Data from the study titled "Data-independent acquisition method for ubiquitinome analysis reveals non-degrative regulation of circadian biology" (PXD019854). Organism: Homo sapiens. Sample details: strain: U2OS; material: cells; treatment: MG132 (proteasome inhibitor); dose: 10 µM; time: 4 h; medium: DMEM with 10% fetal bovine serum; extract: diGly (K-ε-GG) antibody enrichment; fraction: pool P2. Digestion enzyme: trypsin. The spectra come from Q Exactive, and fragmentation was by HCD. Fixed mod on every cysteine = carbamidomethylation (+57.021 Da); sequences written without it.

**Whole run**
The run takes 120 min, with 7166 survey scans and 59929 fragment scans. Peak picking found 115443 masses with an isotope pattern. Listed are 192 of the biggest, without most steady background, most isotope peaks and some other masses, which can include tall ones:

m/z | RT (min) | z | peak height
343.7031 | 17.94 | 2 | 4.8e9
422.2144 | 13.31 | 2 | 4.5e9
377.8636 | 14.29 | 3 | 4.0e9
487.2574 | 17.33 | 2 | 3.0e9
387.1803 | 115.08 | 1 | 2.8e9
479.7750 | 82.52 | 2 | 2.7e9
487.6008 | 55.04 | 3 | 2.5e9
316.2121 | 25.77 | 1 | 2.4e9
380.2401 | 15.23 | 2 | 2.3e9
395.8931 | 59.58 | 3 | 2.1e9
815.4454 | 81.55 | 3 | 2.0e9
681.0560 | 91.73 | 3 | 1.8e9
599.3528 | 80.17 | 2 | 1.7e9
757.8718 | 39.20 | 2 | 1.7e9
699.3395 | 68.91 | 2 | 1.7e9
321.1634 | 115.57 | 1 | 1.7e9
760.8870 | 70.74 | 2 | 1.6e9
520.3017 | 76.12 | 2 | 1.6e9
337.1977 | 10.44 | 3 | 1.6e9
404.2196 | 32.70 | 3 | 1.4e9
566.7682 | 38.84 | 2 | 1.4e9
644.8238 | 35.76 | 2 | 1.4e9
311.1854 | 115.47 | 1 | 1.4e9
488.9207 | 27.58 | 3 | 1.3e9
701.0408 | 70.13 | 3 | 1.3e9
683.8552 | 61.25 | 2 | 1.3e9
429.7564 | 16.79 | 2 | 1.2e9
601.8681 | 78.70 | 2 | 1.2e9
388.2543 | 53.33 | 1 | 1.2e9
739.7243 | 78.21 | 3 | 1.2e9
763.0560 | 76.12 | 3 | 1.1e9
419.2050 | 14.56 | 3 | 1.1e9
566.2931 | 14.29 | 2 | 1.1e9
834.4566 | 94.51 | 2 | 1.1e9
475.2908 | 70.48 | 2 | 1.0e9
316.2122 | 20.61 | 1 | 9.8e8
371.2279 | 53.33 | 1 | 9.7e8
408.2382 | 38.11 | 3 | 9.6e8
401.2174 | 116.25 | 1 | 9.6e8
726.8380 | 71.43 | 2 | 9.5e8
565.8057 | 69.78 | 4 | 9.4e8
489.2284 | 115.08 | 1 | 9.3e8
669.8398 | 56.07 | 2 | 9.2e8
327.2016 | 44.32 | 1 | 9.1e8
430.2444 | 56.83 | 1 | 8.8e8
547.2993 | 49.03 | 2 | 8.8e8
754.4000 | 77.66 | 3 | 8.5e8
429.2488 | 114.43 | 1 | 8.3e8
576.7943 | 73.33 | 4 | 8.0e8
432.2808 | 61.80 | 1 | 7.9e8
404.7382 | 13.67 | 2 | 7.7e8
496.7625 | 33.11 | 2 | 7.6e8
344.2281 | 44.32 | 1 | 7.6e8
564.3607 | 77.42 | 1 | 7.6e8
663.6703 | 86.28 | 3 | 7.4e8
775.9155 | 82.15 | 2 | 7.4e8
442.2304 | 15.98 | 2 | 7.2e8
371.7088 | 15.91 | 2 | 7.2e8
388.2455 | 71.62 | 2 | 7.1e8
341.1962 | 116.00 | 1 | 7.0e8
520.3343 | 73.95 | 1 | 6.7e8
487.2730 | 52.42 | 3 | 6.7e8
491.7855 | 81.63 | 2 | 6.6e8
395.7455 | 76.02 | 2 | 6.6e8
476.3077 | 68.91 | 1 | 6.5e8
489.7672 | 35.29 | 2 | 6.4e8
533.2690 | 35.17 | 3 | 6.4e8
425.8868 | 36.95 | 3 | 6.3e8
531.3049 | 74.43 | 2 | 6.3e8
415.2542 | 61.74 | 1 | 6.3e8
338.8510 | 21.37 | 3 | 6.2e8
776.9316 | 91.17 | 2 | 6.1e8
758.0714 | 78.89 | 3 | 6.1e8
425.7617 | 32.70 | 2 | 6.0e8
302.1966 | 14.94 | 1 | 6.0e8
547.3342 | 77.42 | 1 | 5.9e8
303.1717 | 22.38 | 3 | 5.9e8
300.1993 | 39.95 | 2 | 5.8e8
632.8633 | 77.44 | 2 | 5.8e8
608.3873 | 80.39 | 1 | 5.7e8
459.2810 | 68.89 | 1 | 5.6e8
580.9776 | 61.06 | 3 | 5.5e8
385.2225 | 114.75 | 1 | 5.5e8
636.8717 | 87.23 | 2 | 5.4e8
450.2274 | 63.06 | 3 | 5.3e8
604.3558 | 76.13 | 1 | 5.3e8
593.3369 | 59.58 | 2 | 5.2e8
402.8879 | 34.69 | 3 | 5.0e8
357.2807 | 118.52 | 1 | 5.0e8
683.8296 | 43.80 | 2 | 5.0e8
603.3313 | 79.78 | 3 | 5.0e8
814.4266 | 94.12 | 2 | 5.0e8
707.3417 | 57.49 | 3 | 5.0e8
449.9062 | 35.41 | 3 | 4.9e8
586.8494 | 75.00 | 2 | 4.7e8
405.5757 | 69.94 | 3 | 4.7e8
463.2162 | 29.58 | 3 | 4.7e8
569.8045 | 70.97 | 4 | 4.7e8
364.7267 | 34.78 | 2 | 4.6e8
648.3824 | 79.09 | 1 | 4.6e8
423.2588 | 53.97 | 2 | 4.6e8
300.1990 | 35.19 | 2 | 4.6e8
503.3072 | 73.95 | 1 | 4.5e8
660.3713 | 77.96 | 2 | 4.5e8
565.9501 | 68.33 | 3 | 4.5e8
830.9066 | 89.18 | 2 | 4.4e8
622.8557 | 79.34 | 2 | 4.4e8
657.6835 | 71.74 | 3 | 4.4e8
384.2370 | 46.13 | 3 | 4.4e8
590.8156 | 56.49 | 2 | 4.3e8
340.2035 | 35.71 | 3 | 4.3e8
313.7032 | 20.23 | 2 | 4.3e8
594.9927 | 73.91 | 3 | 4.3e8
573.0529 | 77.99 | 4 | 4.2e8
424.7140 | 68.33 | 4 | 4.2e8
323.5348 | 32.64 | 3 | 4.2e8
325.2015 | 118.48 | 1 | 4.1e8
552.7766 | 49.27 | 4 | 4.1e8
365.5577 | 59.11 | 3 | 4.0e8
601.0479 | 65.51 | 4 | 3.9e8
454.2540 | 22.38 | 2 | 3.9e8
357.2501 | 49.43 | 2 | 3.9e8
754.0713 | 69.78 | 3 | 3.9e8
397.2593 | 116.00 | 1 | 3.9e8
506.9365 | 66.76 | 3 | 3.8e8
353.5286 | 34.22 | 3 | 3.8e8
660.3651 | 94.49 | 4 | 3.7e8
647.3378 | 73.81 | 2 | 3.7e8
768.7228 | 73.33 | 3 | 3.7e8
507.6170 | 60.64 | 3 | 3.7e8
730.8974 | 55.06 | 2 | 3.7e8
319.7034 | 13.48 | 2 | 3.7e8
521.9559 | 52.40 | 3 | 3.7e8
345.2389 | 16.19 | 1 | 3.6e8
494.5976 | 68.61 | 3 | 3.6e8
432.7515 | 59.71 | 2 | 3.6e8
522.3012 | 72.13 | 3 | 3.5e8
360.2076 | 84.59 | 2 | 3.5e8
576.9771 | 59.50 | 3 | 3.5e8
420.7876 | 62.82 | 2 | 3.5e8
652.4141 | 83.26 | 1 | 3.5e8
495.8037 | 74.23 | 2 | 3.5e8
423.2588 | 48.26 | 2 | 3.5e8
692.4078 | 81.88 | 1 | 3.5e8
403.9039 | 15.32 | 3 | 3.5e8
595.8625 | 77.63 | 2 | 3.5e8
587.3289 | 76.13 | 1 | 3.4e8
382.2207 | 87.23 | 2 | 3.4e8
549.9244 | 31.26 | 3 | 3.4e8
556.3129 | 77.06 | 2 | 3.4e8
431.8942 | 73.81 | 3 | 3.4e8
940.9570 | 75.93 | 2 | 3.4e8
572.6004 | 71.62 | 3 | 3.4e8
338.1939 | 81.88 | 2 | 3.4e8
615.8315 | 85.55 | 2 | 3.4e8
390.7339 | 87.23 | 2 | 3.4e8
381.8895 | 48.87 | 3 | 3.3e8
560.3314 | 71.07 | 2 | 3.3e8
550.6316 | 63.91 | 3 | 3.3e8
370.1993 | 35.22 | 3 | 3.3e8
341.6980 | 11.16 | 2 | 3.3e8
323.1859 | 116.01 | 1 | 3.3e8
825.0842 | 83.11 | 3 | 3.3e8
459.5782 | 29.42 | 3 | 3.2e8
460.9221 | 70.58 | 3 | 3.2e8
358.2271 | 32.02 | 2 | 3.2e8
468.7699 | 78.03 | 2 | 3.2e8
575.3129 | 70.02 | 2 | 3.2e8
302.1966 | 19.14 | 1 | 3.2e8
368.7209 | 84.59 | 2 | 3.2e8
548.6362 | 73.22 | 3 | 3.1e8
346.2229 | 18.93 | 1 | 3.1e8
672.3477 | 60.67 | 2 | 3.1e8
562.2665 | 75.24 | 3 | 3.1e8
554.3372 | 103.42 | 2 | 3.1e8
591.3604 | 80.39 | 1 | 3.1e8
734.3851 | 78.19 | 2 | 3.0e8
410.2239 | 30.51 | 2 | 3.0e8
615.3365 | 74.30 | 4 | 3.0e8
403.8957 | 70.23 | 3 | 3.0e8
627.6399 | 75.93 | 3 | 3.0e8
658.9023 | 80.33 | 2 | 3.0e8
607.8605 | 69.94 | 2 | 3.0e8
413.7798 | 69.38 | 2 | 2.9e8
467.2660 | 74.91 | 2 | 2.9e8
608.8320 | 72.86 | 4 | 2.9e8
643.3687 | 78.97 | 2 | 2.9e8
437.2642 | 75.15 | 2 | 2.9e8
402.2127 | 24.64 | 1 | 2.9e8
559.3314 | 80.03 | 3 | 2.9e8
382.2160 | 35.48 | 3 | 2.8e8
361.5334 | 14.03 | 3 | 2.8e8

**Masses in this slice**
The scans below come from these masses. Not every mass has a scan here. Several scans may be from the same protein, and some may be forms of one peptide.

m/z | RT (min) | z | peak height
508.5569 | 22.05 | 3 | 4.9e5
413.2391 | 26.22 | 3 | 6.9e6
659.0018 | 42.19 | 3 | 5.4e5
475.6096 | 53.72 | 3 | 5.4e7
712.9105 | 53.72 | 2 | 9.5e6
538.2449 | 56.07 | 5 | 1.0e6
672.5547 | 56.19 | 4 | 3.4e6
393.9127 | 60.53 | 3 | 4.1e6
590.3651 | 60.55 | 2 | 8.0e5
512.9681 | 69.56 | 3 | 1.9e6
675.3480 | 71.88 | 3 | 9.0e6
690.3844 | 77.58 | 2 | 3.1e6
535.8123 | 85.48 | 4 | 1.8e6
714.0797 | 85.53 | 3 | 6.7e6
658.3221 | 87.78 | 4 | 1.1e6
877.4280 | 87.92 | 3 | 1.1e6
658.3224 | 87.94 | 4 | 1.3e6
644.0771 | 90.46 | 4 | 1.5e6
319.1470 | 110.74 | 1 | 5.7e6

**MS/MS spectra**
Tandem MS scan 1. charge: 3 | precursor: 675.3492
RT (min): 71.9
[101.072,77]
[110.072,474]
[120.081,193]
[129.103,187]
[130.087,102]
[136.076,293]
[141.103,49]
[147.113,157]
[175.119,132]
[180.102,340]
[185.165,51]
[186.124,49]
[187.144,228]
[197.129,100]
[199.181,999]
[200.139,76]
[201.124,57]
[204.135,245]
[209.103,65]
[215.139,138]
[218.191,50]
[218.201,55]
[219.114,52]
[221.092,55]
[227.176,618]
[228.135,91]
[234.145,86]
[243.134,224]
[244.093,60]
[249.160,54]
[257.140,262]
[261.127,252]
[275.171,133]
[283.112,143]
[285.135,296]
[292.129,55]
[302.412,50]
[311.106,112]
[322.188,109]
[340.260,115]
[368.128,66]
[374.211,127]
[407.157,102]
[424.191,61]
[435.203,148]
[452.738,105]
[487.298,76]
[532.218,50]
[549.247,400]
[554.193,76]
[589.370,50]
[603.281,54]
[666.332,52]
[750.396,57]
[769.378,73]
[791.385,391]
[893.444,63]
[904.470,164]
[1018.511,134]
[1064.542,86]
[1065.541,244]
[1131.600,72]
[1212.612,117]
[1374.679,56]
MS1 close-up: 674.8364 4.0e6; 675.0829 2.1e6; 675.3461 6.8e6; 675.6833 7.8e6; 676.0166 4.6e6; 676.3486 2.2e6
Hits:
  LLIM(ox)YGADLNIK(gg)NCAGK 99%
From: Ankyrin repeat domain-containing protein 1 (ANKRD1, Q15327)
Explained peaks: 199.181: a2 | 227.176: b2 | 549.247: y5 | 791.385: y6 | 136.076: imm. Y | 261.127: internal IM(ox) | 204.135: y2 | 129.103: y1-H2O | 904.470: y7 | 147.113: y1 | 435.203: y4 | 283.112: internal M(ox)Y-CO | 1018.511: y8 | 275.171: y3 | 374.211: internal LIM(ox) | 340.260: b3 | 311.106: internal M(ox)Y | 452.738: y7 2+ | 407.157: internal YGAD | 130.087: y1-NH3 | 228.135: internal LN | 200.139: internal LN-CO | 487.298: b4 | 769.378: y13 2+ | 1131.600: y9 | 368.128: internal M(ox)YG | 893.444: b8 | 424.191: internal IM(ox)Y | 244.093: internal GAD | 1374.679: y12 | 292.129: internal YGA | 221.092: internal YG | 532.218: y5-NH3 | 186.124: y2-H2O

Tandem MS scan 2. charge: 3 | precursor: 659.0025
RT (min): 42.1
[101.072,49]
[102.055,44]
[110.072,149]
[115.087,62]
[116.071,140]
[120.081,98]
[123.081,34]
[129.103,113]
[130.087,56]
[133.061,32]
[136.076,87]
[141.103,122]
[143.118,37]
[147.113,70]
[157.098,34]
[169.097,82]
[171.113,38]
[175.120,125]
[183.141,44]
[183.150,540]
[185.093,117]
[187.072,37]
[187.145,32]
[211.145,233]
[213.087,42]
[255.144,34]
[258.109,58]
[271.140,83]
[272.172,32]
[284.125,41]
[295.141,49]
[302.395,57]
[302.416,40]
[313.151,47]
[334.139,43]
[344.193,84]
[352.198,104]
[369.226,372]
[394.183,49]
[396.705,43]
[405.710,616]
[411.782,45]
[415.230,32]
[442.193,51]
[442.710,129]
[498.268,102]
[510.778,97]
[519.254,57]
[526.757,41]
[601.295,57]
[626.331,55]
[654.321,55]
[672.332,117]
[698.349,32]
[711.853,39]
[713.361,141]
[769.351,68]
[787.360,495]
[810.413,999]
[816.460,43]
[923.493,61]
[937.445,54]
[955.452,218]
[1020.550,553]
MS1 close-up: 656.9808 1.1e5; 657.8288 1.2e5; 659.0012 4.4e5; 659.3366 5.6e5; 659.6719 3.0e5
Hits:
  TK(gg)ADAADPAPLPSQEPPR 99%
From: AT-rich interactive domain-containing protein 5A (ARID5A, Q03989)
Explained peaks: 810.413: y7 | 405.710: y7 2+ | 1020.550: y9 | 183.150: internal PL-CO | 787.360: b7 | 369.226: y3 | 211.145: internal PL | 955.452: b9 | 713.361: y6 | 442.710: b8 2+ | 175.120: y1 | 141.103: internal PA-CO | 672.332: b6 | 185.093: internal PS | 352.198: y3-NH3 | 498.268: y4 | 510.778: y9 2+ | 344.193: b2 | 169.097: internal PA | 769.351: b7-H2O | 923.493: y8 | 258.109: internal QE | 601.295: b5 | 626.331: y5 | 654.321: b6-H2O | 937.445: b9-H2O | 442.193: internal PSQE | 394.183: b7 2+ | 295.141: internal PSQ-H2O | 101.072: imm. Q | 313.151: internal PSQ | 102.055: imm. E | 396.705: y7-H2O 2+ | 213.087: internal DP | 526.757: b10 2+ | 284.125: internal ADP | 187.072: internal AD | 255.144: y2-NH3 | 157.098: internal PS-CO | 272.172: y2 | 415.230: b3

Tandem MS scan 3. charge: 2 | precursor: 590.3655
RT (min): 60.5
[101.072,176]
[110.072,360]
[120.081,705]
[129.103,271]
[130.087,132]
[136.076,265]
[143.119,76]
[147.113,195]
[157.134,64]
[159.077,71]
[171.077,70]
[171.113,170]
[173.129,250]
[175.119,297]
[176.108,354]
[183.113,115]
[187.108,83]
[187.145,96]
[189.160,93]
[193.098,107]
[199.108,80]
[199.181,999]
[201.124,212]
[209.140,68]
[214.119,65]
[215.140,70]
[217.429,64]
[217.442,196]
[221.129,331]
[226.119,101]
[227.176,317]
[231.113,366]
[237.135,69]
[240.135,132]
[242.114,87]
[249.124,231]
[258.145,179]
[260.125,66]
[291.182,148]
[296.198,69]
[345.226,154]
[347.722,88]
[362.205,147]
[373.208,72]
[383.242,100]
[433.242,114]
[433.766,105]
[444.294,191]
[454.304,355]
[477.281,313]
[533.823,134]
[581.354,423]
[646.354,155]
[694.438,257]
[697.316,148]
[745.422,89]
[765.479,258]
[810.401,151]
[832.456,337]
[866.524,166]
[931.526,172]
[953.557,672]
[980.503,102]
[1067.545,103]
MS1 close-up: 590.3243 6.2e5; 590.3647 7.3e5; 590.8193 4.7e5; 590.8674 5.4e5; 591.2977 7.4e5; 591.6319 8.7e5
Hits:
  LLSTALHVAVR 99%
From: Ankyrin repeat domain-containing protein 1 (ANKRD1, Q15327)
Explained peaks: 199.181: a2 | 953.557: y9 | 581.354: y5 | 110.072: imm. H | 227.176: b2 | 477.281: y9 2+ | 175.119: y1 | 765.479: y7 | 694.438: y6 | 173.129: internal LS-CO | 201.124: internal LS | 444.294: y4 | 171.113: internal VA | 866.524: y8 | 345.226: y3 | 291.182: y5 2+ | 533.823: y10 2+ | 183.113: internal LS-H2O | 433.766: y8 2+ | 383.242: y7 2+ | 347.722: y6 2+ | 242.114: internal STA-H2O | 143.119: internal VA-CO | 373.208: internal LSTA | 237.135: internal HV | 296.198: b3-H2O | 209.140: internal HV-CO | 260.125: internal STA
Likely interfering peptide: FTVSVNVAAGSK, 2+, precursor 590.32. Ions: 147.113: y1 | 249.124: b2 | 362.205: y4 | 433.242: y5 | 646.354: y7 | 745.422: y8 | 832.456: y9 | 931.526: y10

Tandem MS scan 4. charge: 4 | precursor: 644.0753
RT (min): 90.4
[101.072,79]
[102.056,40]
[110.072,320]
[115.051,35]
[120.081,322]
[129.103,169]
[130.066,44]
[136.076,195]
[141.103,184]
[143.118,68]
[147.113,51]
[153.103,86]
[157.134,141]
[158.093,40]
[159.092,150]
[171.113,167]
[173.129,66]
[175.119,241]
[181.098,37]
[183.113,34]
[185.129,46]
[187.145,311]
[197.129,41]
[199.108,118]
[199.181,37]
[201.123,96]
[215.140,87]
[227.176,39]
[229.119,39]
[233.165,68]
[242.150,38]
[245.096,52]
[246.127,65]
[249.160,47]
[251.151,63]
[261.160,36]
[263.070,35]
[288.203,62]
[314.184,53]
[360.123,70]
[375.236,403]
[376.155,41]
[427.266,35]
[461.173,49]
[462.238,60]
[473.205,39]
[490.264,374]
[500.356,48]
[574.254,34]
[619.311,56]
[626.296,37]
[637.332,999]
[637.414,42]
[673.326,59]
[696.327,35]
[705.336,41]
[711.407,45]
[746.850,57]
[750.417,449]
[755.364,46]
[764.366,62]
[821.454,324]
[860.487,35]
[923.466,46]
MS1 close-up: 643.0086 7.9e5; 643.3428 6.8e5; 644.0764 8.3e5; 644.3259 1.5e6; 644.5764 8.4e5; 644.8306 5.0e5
Hits:
  TPM(ox)DLVLHWQN(deam)GTK(gg)AIFDSLR 85%
  none of these 15%
From: Ankyrin repeat domain-containing protein 1 (ANKRD1, Q15327)
Explained peaks: 637.332: y5 | 750.417: y6 | 375.236: y3 | 490.264: y4 | 821.454: y7 | 120.081: imm. F | 110.072: imm. H | 175.119: y1 | 171.113: a2 | 159.092: imm. W | 157.134: internal AI-CO | 199.108: b2 | 201.123: internal SL | 101.072: imm. Q | 360.123: internal PM(ox)D | 233.165: internal IF-CO | 173.129: internal SL-CO | 251.151: internal LH | 288.203: y2 | 462.238: b8 2+ | 673.326: b6 | 746.850: b13-H2O 2+ | 619.311: b10 2+ | 314.184: internal K(gg)A | 245.096: internal PM(ox) | 461.173: b4 | 923.466: b8 | 185.129: internal AI | 376.155: internal M(ox)DL | 705.336: b12 2+ | 158.093: y1-NH3 | 229.119: internal DL | 473.205: internal PM(ox)DL | 181.098: b2-H2O | 261.160: internal IF | 427.266: internal K(gg)AI | 263.070: internal M(ox)D | 696.327: b12-H2O 2+ | 574.254: b5 | 183.113: internal SL-H2O

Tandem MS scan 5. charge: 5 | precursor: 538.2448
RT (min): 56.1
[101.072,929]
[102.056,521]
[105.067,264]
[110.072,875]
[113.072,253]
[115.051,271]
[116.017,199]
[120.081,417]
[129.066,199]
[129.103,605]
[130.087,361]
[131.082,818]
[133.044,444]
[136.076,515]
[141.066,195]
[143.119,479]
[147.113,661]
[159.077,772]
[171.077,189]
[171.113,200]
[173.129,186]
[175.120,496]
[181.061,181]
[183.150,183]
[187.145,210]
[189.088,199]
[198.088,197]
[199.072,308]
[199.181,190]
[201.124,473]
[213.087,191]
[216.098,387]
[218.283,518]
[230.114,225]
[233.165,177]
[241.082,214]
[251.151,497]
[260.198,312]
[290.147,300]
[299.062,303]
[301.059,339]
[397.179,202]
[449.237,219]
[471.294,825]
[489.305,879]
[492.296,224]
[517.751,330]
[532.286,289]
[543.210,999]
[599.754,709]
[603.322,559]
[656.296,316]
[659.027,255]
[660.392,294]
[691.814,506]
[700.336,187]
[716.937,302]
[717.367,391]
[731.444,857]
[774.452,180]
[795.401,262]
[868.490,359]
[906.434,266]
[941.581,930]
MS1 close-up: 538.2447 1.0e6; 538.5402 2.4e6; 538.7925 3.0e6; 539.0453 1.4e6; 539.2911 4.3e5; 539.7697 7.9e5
Hits:
  TGHYECAEHLIACEADLNAK(gg)DR 90%
From: Ankyrin repeat domain-containing protein 1 (ANKRD1, Q15327)
Explained peaks: 543.210: b9 2+ | 110.072: imm. H | 131.082: a2 | 159.077: b2 | 599.754: b10 2+ | 603.322: y4 | 102.056: imm. E | 136.076: imm. Y | 691.814: b12 2+ | 175.120: y1 | 133.044: imm. C(cam) | 717.367: y5 | 656.296: b11 2+ | 290.147: y2 | 532.286: y3 | 141.066: b2-H2O | 700.336: y5-NH3

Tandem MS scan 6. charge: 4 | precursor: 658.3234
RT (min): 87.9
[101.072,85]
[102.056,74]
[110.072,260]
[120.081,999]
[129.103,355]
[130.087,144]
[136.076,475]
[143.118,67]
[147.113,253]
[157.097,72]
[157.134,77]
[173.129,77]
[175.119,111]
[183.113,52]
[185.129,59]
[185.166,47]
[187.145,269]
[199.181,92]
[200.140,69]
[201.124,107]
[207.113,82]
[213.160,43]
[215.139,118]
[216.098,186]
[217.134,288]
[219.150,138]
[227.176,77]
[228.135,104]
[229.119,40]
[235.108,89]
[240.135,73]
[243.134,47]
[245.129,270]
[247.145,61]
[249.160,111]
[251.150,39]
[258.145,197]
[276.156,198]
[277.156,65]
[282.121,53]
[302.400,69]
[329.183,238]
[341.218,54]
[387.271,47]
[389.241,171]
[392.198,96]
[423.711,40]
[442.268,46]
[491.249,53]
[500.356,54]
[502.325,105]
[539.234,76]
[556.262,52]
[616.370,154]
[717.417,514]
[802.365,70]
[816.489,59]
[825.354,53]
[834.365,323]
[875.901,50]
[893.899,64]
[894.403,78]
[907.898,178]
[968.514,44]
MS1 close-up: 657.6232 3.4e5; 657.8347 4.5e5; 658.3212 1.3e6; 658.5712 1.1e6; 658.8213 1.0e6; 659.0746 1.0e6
Hits:
  PFFM(ox)K(gg)EVGSHFDDFVTNLIEK 98%
From: Sterol O-acyltransferase 1 (SOAT1, P35610)
Explained peaks: 120.081: imm. F | 717.417: y6 | 129.103: y1-H2O | 834.365: b13 2+ | 217.134: a2 | 245.129: b2 | 110.072: imm. H | 147.113: y1 | 329.183: internal TNL | 276.156: y2 | 258.145: y2-H2O | 216.098: internal TN | 907.898: b14 2+ | 389.241: y3 | 616.370: y5 | 130.087: y1-NH3 | 219.150: internal FV-CO | 215.139: internal IE-CO | 201.124: internal VT | 502.325: y4 | 228.135: internal NL | 392.198: b3 | 199.181: internal LI-CO | 227.176: internal LI | 173.129: internal VT-CO | 539.234: b4 | 102.056: imm. E | 157.097: internal VG | 200.140: internal NL-CO | 247.145: internal FV | 816.489: y7 | 341.218: internal NLI | 825.354: b13-H2O 2+ | 282.121: internal GSH | 183.113: internal VT-H2O | 243.134: internal IE | 442.268: internal TNLI | 229.119: internal EV

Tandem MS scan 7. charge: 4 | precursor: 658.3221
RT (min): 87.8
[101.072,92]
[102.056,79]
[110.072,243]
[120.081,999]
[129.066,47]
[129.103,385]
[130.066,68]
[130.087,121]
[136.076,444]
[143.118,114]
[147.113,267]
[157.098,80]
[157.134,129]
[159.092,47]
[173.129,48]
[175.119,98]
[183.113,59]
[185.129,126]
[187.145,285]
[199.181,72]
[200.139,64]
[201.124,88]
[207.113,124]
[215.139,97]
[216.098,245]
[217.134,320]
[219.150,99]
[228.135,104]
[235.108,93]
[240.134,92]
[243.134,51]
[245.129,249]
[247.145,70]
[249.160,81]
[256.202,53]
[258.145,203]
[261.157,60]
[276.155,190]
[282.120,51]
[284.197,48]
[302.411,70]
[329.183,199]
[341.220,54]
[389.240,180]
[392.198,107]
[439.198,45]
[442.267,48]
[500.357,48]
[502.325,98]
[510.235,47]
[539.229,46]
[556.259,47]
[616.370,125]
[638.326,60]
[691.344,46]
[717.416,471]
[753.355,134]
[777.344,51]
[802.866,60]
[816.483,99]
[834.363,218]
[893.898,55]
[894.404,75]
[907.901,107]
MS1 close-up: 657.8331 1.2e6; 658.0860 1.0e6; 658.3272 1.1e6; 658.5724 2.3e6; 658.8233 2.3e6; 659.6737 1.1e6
The same precursor as scan 6 and at about the same time. Recurring here: scan 6's b14 2+, y1, y2, y3, y4, y5, y6 and y7.
Hits:
  PFFM(ox)K(gg)EVGSHFDDFVTNLIEK 98%
From: Sterol O-acyltransferase 1 (SOAT1, P35610)
Explained peaks: 120.081: imm. F | 717.416: y6 | 129.103: y1-H2O | 217.134: a2 | 147.113: y1 | 245.129: b2 | 216.098: internal TN | 110.072: imm. H | 834.363: b13 2+ | 258.145: y2-H2O | 329.183: internal TNL | 276.155: y2 | 389.240: y3 | 616.370: y5 | 130.087: y1-NH3 | 392.198: b3 | 907.901: b14 2+ | 228.135: internal NL | 816.483: y7 | 219.150: internal FV-CO | 502.325: y4 | 215.139: internal IE-CO | 201.124: internal VT | 157.098: internal VG | 102.056: imm. E | 247.145: internal FV | 200.139: internal NL-CO | 183.113: internal VT-H2O | 341.220: internal NLI | 282.120: internal GSH | 243.134: internal IE | 173.129: internal VT-CO | 442.267: internal TNLI | 539.229: b4

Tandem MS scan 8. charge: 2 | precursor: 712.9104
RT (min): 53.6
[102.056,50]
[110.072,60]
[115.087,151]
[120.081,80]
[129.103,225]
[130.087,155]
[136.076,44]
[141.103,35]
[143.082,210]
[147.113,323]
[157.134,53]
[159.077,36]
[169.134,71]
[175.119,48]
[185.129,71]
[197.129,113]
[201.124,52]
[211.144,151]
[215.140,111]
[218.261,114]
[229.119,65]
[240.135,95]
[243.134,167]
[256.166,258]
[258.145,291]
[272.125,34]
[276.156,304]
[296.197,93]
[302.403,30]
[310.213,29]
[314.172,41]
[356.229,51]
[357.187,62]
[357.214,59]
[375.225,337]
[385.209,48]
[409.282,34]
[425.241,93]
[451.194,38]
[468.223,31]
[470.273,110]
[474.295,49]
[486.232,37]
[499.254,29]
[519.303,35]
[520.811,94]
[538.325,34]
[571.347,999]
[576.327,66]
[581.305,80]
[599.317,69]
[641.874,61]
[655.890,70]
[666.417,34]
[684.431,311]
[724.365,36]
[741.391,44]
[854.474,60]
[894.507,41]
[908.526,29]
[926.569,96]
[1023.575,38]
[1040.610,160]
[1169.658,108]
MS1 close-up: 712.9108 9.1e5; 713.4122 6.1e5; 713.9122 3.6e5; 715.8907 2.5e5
Hits:
  AALENK(gg)LPVVEK 99%
From: Ankyrin repeat domain-containing protein 1 (ANKRD1, Q15327)
Explained peaks: 571.347: y5 | 375.225: y3 | 147.113: y1 | 684.431: y6 | 276.156: y2 | 258.145: y2-H2O | 256.166: b3 | 129.103: y1-H2O | 143.082: b2 | 243.134: internal LE | 1040.610: y8 | 130.087: y1-NH3 | 115.087: a2 | 211.144: internal LP | 197.129: internal PV | 215.140: internal LE-CO | 470.273: internal NK(gg)L | 1169.658: y9 | 926.569: y7 | 520.811: y8 2+ | 296.197: internal PVV | 425.241: internal PVVE | 185.129: internal AL | 169.134: internal PV-CO | 599.317: internal LENK(gg) | 576.327: y9-H2O 2+ | 229.119: internal VE | 357.187: internal NK(gg) | 641.874: y10 2+ | 854.474: b7 | 357.214: y3-H2O | 157.134: internal AL-CO | 201.124: internal VE-CO | 356.229: internal K(gg)L | 102.056: imm. E | 474.295: y4 | 385.209: b4 | 741.391: b6 | 314.172: internal ALE | 486.232: internal ENK(gg) | 724.365: b6-NH3 | 666.417: y6-H2O | 409.282: internal LPVV | 468.223: internal ENK(gg)-H2O | 499.254: b5 | 310.213: internal LPV

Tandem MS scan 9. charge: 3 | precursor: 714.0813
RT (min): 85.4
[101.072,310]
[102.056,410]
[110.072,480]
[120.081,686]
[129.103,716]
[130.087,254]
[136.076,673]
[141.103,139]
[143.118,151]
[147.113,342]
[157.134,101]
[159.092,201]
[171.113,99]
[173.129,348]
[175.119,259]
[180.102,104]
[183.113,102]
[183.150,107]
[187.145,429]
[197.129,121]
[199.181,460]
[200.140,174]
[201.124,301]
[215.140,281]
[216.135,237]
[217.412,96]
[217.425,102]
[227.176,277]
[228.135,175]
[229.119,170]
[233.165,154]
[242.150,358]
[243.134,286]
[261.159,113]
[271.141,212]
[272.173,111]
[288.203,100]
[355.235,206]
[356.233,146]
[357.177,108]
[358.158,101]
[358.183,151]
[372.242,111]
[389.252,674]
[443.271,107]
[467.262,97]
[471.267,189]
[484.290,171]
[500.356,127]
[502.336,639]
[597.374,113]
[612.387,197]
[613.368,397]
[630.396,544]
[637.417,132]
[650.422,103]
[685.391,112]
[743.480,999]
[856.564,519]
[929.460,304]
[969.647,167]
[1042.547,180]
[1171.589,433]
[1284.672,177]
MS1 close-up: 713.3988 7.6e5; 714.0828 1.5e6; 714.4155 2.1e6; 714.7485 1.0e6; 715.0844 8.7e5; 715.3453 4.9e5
Hits:
  SKLENLEDLEIIIQLK(gg)K 99%
From: Ankyrin repeat domain-containing protein 1 (ANKRD1, Q15327)
Explained peaks: 743.480: y5 | 129.103: y1-H2O | 389.252: y2 | 502.336: y3 | 630.396: y4 | 856.564: y6 | 1171.589: b10 | 102.056: imm. E | 613.368: y4-NH3 | 147.113: y1 | 101.072: imm. Q | 929.460: b8 | 130.087: y1-NH3 | 216.135: b2 | 355.235: internal IIQ | 612.387: y4-H2O | 1042.547: b9 | 1284.672: b11 | 484.290: internal QLK(gg) | 969.647: y7 | 597.374: internal IQLK(gg) | 685.391: b6 | 372.242: y5 2+ | 357.177: internal LEN

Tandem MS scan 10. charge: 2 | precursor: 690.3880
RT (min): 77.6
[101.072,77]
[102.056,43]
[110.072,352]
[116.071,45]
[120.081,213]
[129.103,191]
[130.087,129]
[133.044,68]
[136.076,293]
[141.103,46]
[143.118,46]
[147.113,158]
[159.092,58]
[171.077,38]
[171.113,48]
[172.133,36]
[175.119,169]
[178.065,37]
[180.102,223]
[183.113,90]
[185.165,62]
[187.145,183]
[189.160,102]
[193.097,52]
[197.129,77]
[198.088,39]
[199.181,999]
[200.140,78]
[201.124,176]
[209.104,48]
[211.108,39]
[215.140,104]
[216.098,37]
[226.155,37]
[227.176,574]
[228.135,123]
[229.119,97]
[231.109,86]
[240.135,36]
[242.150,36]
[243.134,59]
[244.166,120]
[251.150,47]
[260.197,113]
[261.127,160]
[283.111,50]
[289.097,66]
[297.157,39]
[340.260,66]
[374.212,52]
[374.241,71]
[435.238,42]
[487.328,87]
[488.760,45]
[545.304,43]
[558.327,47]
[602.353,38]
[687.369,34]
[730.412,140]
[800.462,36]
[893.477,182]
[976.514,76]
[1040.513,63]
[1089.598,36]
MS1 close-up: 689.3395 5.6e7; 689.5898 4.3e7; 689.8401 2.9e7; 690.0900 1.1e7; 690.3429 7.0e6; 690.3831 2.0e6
Compared with scan 1, the neutral mass is about 644.26 Da lighter. The peaks in common include that scan's b2, b3 and y1. Moved by the same mass: that scan's y7 to 260.197 (y2 here), y8 to 374.241 (y3 here), y9 to 487.328 (y4 here), y12 to 730.412 (y7 here).
Hits:
  LLIM(ox)YGADLNIK 99%
From: Ankyrin repeat domain-containing protein 1 (ANKRD1, Q15327)
Explained peaks: 199.181: a2 | 227.176: b2 | 136.076: imm. Y | 129.103: y1-H2O | 893.477: y8 | 201.124: internal DL-CO | 261.127: internal IM(ox) | 147.113: y1 | 730.412: y7 | 130.087: y1-NH3 | 228.135: internal LN | 260.197: y2 | 229.119: internal DL | 487.328: y4 | 200.140: internal LN-CO | 976.514: y9-CH4SO | 374.241: y3 | 340.260: b3 | 1040.513: y9 | 374.212: internal LIM(ox) | 602.353: y5 | 1089.598: y10-CH4SO

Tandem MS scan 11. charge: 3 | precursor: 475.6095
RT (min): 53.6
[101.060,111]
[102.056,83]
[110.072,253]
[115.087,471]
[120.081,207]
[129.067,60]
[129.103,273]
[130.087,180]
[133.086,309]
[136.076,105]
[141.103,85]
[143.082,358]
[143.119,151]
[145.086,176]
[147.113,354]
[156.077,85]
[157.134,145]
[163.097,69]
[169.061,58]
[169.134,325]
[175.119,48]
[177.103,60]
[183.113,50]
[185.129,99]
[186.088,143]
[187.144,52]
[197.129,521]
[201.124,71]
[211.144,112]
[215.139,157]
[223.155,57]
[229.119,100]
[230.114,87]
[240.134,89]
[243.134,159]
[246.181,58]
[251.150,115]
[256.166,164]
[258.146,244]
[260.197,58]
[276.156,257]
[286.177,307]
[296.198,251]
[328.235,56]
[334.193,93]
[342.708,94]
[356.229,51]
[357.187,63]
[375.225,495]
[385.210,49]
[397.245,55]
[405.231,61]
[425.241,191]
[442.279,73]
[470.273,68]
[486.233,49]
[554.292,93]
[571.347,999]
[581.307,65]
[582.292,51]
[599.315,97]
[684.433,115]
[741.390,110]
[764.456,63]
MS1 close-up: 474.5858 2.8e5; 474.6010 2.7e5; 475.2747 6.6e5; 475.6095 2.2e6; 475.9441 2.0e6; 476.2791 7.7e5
The same neutral mass as scan 8, at another charge and at about the same time. Shared peaks include scan 8's b3, b4, b6, y1, y2, y3, y5 and y6.
Hits:
  AALENK(gg)LPVVEK 99%
From: Ankyrin repeat domain-containing protein 1 (ANKRD1, Q15327)
Explained peaks: 571.347: y5 | 197.129: internal PV | 375.225: y3 | 115.087: a2 | 143.082: b2 | 147.113: y1 | 169.134: internal PV-CO | 286.177: y5 2+ | 129.103: y1-H2O | 276.156: y2 | 296.198: internal PVV | 258.146: y2-H2O | 425.241: internal PVVE | 130.087: y1-NH3 | 256.166: b3 | 243.134: internal LE | 215.139: internal LE-CO | 157.134: internal AL-CO | 684.433: y6 | 211.144: internal LP | 741.390: b6 | 229.119: internal VE | 185.129: internal AL | 599.315: internal LENK(gg) | 102.056: imm. E | 201.124: internal VE-CO | 470.273: internal NK(gg)L | 357.187: internal NK(gg) | 328.235: internal K(gg)L-CO | 356.229: internal K(gg)L | 385.210: b4 | 486.233: internal ENK(gg)

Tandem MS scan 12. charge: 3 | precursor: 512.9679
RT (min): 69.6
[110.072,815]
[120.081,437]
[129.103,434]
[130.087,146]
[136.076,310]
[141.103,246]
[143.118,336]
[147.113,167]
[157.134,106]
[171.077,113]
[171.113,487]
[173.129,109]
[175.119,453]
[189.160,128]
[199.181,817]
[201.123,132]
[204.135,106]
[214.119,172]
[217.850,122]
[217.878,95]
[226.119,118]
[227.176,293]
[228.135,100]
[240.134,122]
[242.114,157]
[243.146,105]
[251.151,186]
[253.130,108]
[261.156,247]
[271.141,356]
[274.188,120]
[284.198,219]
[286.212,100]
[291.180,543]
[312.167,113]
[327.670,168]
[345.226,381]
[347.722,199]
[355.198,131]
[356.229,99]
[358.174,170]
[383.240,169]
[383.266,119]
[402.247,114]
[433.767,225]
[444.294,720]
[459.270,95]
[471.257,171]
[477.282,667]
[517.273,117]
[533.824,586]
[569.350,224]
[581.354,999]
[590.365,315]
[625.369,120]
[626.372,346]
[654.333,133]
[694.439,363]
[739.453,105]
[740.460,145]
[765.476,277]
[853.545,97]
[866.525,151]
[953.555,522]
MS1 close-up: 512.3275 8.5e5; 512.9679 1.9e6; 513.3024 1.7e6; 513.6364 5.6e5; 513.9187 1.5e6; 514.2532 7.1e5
Against scan 3, the neutral mass is about 357.17 Da heavier. Shared peaks include that scan's y6 2+, y7, y7 2+, y8, y8 2+, y9, y9 2+ and y10 2+.
Hits:
  DK(gg)LLSTALHVAVR 99%
From: Ankyrin repeat domain-containing protein 1 (ANKRD1, Q15327)
Explained peaks: 581.354: y5 | 199.181: internal LL-CO | 110.072: imm. H | 444.294: y4 | 477.282: y9 2+ | 533.824: y10 2+ | 291.180: y5 2+ | 953.555: y9 | 171.113: internal VA | 175.119: y1 | 345.226: y3 | 694.439: y6 | 143.118: internal VA-CO | 590.365: y11 2+ | 227.176: internal LL | 765.476: y7 | 433.767: y8 2+ | 347.722: y6 2+ | 251.151: internal LH | 471.257: b3 | 358.174: b2 | 383.240: y7 2+ | 866.525: y8 | 201.123: internal LS | 274.188: y2 | 171.077: b2-NH3 2+ | 173.129: internal LS-CO | 356.229: internal K(gg)L

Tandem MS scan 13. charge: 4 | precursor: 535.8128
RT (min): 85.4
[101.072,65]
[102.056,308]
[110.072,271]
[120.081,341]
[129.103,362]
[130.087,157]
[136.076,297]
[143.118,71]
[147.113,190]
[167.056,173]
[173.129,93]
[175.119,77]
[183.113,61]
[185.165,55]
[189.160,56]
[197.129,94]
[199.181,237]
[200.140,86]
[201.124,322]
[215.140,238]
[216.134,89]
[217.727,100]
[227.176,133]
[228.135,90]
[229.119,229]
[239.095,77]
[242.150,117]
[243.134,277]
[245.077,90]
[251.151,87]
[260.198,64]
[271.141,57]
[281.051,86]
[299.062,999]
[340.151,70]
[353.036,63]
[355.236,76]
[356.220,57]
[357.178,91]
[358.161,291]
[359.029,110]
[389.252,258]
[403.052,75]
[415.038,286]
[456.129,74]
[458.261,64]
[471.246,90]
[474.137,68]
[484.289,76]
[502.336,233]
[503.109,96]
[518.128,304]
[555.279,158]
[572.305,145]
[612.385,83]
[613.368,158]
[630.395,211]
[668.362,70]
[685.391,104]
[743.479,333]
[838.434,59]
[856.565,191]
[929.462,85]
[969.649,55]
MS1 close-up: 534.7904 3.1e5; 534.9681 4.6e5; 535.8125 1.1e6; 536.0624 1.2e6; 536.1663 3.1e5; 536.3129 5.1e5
The same neutral mass as scan 9, at another charge and at about the same time. The peaks in common include that scan's b8, y1, y2, y3, y4, y5, y6 and y7.
Hits:
  SKLENLEDLEIIIQLK(gg)K 99%
From: Ankyrin repeat domain-containing protein 1 (ANKRD1, Q15327)
Explained peaks: 129.103: y1-H2O | 743.479: y5 | 102.056: imm. E | 358.161: internal LED | 389.252: y2 | 502.336: y3 | 630.395: y4 | 856.565: y6 | 147.113: y1 | 613.368: y4-NH3 | 555.279: b5-NH3 | 130.087: y1-NH3 | 572.305: b5 | 685.391: b6 | 357.178: internal LEN | 471.246: internal LEDL | 216.134: b2 | 929.462: b8 | 612.385: y4-H2O | 355.236: internal IIQ | 484.289: internal QLK(gg) | 340.151: internal LED-H2O | 668.362: b6-NH3 | 101.072: imm. Q | 458.261: b4 | 356.220: internal LEI | 969.649: y7

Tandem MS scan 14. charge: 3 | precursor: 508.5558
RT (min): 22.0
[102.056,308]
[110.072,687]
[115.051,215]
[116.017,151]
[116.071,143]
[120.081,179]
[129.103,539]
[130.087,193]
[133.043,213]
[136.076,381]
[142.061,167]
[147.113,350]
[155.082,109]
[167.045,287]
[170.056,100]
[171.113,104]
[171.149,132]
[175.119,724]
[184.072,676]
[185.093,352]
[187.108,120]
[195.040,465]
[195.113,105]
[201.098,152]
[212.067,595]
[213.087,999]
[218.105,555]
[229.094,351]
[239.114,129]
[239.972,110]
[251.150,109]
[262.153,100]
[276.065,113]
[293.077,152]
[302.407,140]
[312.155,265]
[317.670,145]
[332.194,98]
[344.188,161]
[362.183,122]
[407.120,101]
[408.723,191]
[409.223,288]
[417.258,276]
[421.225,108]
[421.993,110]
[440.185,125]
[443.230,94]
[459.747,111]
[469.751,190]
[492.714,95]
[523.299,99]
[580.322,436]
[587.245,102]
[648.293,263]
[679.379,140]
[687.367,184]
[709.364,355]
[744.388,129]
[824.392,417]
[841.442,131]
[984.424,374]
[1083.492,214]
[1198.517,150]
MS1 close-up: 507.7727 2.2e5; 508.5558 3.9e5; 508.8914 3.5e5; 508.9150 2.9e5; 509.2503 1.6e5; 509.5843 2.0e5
Hits:
  NNPDVCDEYK(gg)R 99%
From: Ankyrin repeat domain-containing protein 1 (ANKRD1, Q15327)
Explained peaks: 175.119: y1 | 212.067: b2-NH3 | 580.322: y3 | 824.392: y5 | 136.076: imm. Y | 984.424: y6 | 709.364: y4 | 229.094: b2 | 102.056: imm. E | 417.258: y2 | 312.155: internal PDV | 648.293: y9 2+ | 1083.492: y7 | 133.043: imm. C(cam) | 201.098: a2 | 1198.517: y8 | 492.714: y6 2+

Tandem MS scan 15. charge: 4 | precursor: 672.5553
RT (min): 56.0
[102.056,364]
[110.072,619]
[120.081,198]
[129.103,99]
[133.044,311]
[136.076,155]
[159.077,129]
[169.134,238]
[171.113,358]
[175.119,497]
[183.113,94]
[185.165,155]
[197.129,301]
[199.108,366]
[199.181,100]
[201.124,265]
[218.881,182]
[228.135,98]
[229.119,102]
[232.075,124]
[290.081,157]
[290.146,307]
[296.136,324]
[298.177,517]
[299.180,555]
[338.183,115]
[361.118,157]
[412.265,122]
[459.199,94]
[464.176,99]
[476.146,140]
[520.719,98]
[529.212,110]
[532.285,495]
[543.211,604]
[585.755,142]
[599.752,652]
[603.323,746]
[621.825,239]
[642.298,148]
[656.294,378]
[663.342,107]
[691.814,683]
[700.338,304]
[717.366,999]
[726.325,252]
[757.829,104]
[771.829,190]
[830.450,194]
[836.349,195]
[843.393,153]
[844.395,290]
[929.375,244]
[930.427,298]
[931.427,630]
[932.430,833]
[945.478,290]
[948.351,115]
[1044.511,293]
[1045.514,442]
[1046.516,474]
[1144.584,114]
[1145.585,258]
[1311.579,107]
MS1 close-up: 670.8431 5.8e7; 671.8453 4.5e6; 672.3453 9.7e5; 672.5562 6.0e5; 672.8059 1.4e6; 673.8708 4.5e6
The same neutral mass as scan 5, in a different charge state and at about the same time. Shared peaks include scan 5's b10 2+, b11 2+, b12 2+, y1, y2, y3, y4 and y5.
Hits:
  TGHYECAEHLIACEADLNAK(gg)DR 99%
From: Ankyrin repeat domain-containing protein 1 (ANKRD1, Q15327)
Explained peaks: 717.366: y5 | 603.323: y4 | 691.814: b12 2+ | 599.752: b10 2+ | 110.072: imm. H | 543.211: b9 2+ | 175.119: y1 | 532.285: y3 | 656.294: b11 2+ | 102.056: imm. E | 296.136: b3 | 133.044: imm. C(cam) | 290.146: y2 | 700.338: y5-NH3 | 945.478: y7 | 201.124: internal DL-CO | 929.375: b16 2+ | 836.349: b14 2+ | 830.450: y6 | 771.829: b13 2+ | 290.081: internal EC | 361.118: internal ECA | 136.076: imm. Y | 476.146: internal CEAD | 159.077: b2 | 232.075: internal CA | 948.351: b8 | 1311.579: b11 | 229.119: internal DL | 228.135: internal LN | 459.199: b4

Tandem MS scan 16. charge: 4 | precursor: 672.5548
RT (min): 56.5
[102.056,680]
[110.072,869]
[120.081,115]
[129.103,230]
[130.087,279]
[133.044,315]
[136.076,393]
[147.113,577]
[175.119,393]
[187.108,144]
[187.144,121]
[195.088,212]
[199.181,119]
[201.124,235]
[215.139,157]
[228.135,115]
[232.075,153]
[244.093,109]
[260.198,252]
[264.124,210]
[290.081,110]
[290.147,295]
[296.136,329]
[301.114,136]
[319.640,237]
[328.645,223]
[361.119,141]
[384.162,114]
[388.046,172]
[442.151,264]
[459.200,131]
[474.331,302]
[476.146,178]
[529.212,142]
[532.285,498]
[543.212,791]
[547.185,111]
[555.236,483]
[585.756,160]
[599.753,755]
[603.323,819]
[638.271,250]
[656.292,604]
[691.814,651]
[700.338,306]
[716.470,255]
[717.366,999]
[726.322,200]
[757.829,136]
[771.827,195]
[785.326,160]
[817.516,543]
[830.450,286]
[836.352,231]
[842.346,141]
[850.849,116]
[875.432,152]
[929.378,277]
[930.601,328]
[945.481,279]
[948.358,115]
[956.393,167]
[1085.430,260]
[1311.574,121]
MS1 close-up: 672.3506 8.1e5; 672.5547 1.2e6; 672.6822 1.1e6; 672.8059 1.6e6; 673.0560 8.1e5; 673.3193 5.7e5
Same precursor as scan 15. Shared peaks include that scan's b16 2+, y1, y2, y3, y4, y5, y6 and y7.
Hits:
  TGHYECAEHLIACEADLNAK(gg)DR 99%
From: Ankyrin repeat domain-containing protein 1 (ANKRD1, Q15327)
Explained peaks: 717.366: y5 | 110.072: imm. H | 603.323: y4 | 543.212: b9 2+ | 599.753: b10 2+ | 102.056: imm. E | 691.814: b12 2+ | 656.292: b11 2+ | 532.285: y3 | 136.076: imm. Y | 175.119: y1 | 296.136: b3 | 133.044: imm. C(cam) | 700.338: y5-NH3 | 290.147: y2 | 830.450: y6 | 945.481: y7 | 929.378: b16 2+ | 836.352: b14 2+ | 195.088: internal GH | 771.827: b13 2+ | 476.146: internal CEAD | 232.075: internal CA | 361.119: internal ECA | 459.200: b4 | 1311.574: b11 | 948.358: b8 | 228.135: internal LN | 290.081: internal EC

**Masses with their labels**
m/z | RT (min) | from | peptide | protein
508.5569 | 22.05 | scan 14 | NNPDVCDEYK(gg)R | ANKRD1
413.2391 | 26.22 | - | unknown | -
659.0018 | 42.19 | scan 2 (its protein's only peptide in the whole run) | TK(gg)ADAADPAPLPSQEPPR | ARID5A (rests on one peptide)
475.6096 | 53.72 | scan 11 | AALENK(gg)LPVVEK | ANKRD1
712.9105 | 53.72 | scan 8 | AALENK(gg)LPVVEK | ANKRD1
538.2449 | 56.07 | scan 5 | TGHYECAEHLIACEADLNAK(gg)DR | ANKRD1
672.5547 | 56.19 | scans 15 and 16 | TGHYECAEHLIACEADLNAK(gg)DR | ANKRD1
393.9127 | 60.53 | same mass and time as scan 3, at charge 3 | LLSTALHVAVR | ANKRD1
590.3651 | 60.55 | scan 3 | LLSTALHVAVR | ANKRD1
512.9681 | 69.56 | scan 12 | DK(gg)LLSTALHVAVR | ANKRD1
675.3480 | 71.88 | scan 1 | LLIM(ox)YGADLNIK(gg)NCAGK | ANKRD1
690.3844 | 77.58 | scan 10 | LLIM(ox)YGADLNIK | ANKRD1
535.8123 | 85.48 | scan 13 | SKLENLEDLEIIIQLK(gg)K | ANKRD1
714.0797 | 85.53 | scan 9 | SKLENLEDLEIIIQLK(gg)K | ANKRD1
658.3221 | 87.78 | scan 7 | PFFM(ox)K(gg)EVGSHFDDFVTNLIEK | SOAT1
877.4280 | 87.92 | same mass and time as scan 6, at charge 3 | PFFM(ox)K(gg)EVGSHFDDFVTNLIEK | SOAT1
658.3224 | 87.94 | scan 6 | PFFM(ox)K(gg)EVGSHFDDFVTNLIEK | SOAT1
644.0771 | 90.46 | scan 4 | TPM(ox)DLVLHWQN(deam)GTK(gg)AIFDSLR | ANKRD1
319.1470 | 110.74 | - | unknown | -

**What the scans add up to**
- Scans 1, 3, 4, 5, 8, 9, 10, 11, 12, 13, 14, 15 and 16: 9 peptides of Ankyrin repeat domain-containing protein 1 (ANKRD1, Q15327). These scans cover residues 79-95, 127-138, 144-154, 216-250 and 270-307 of its 319 residues.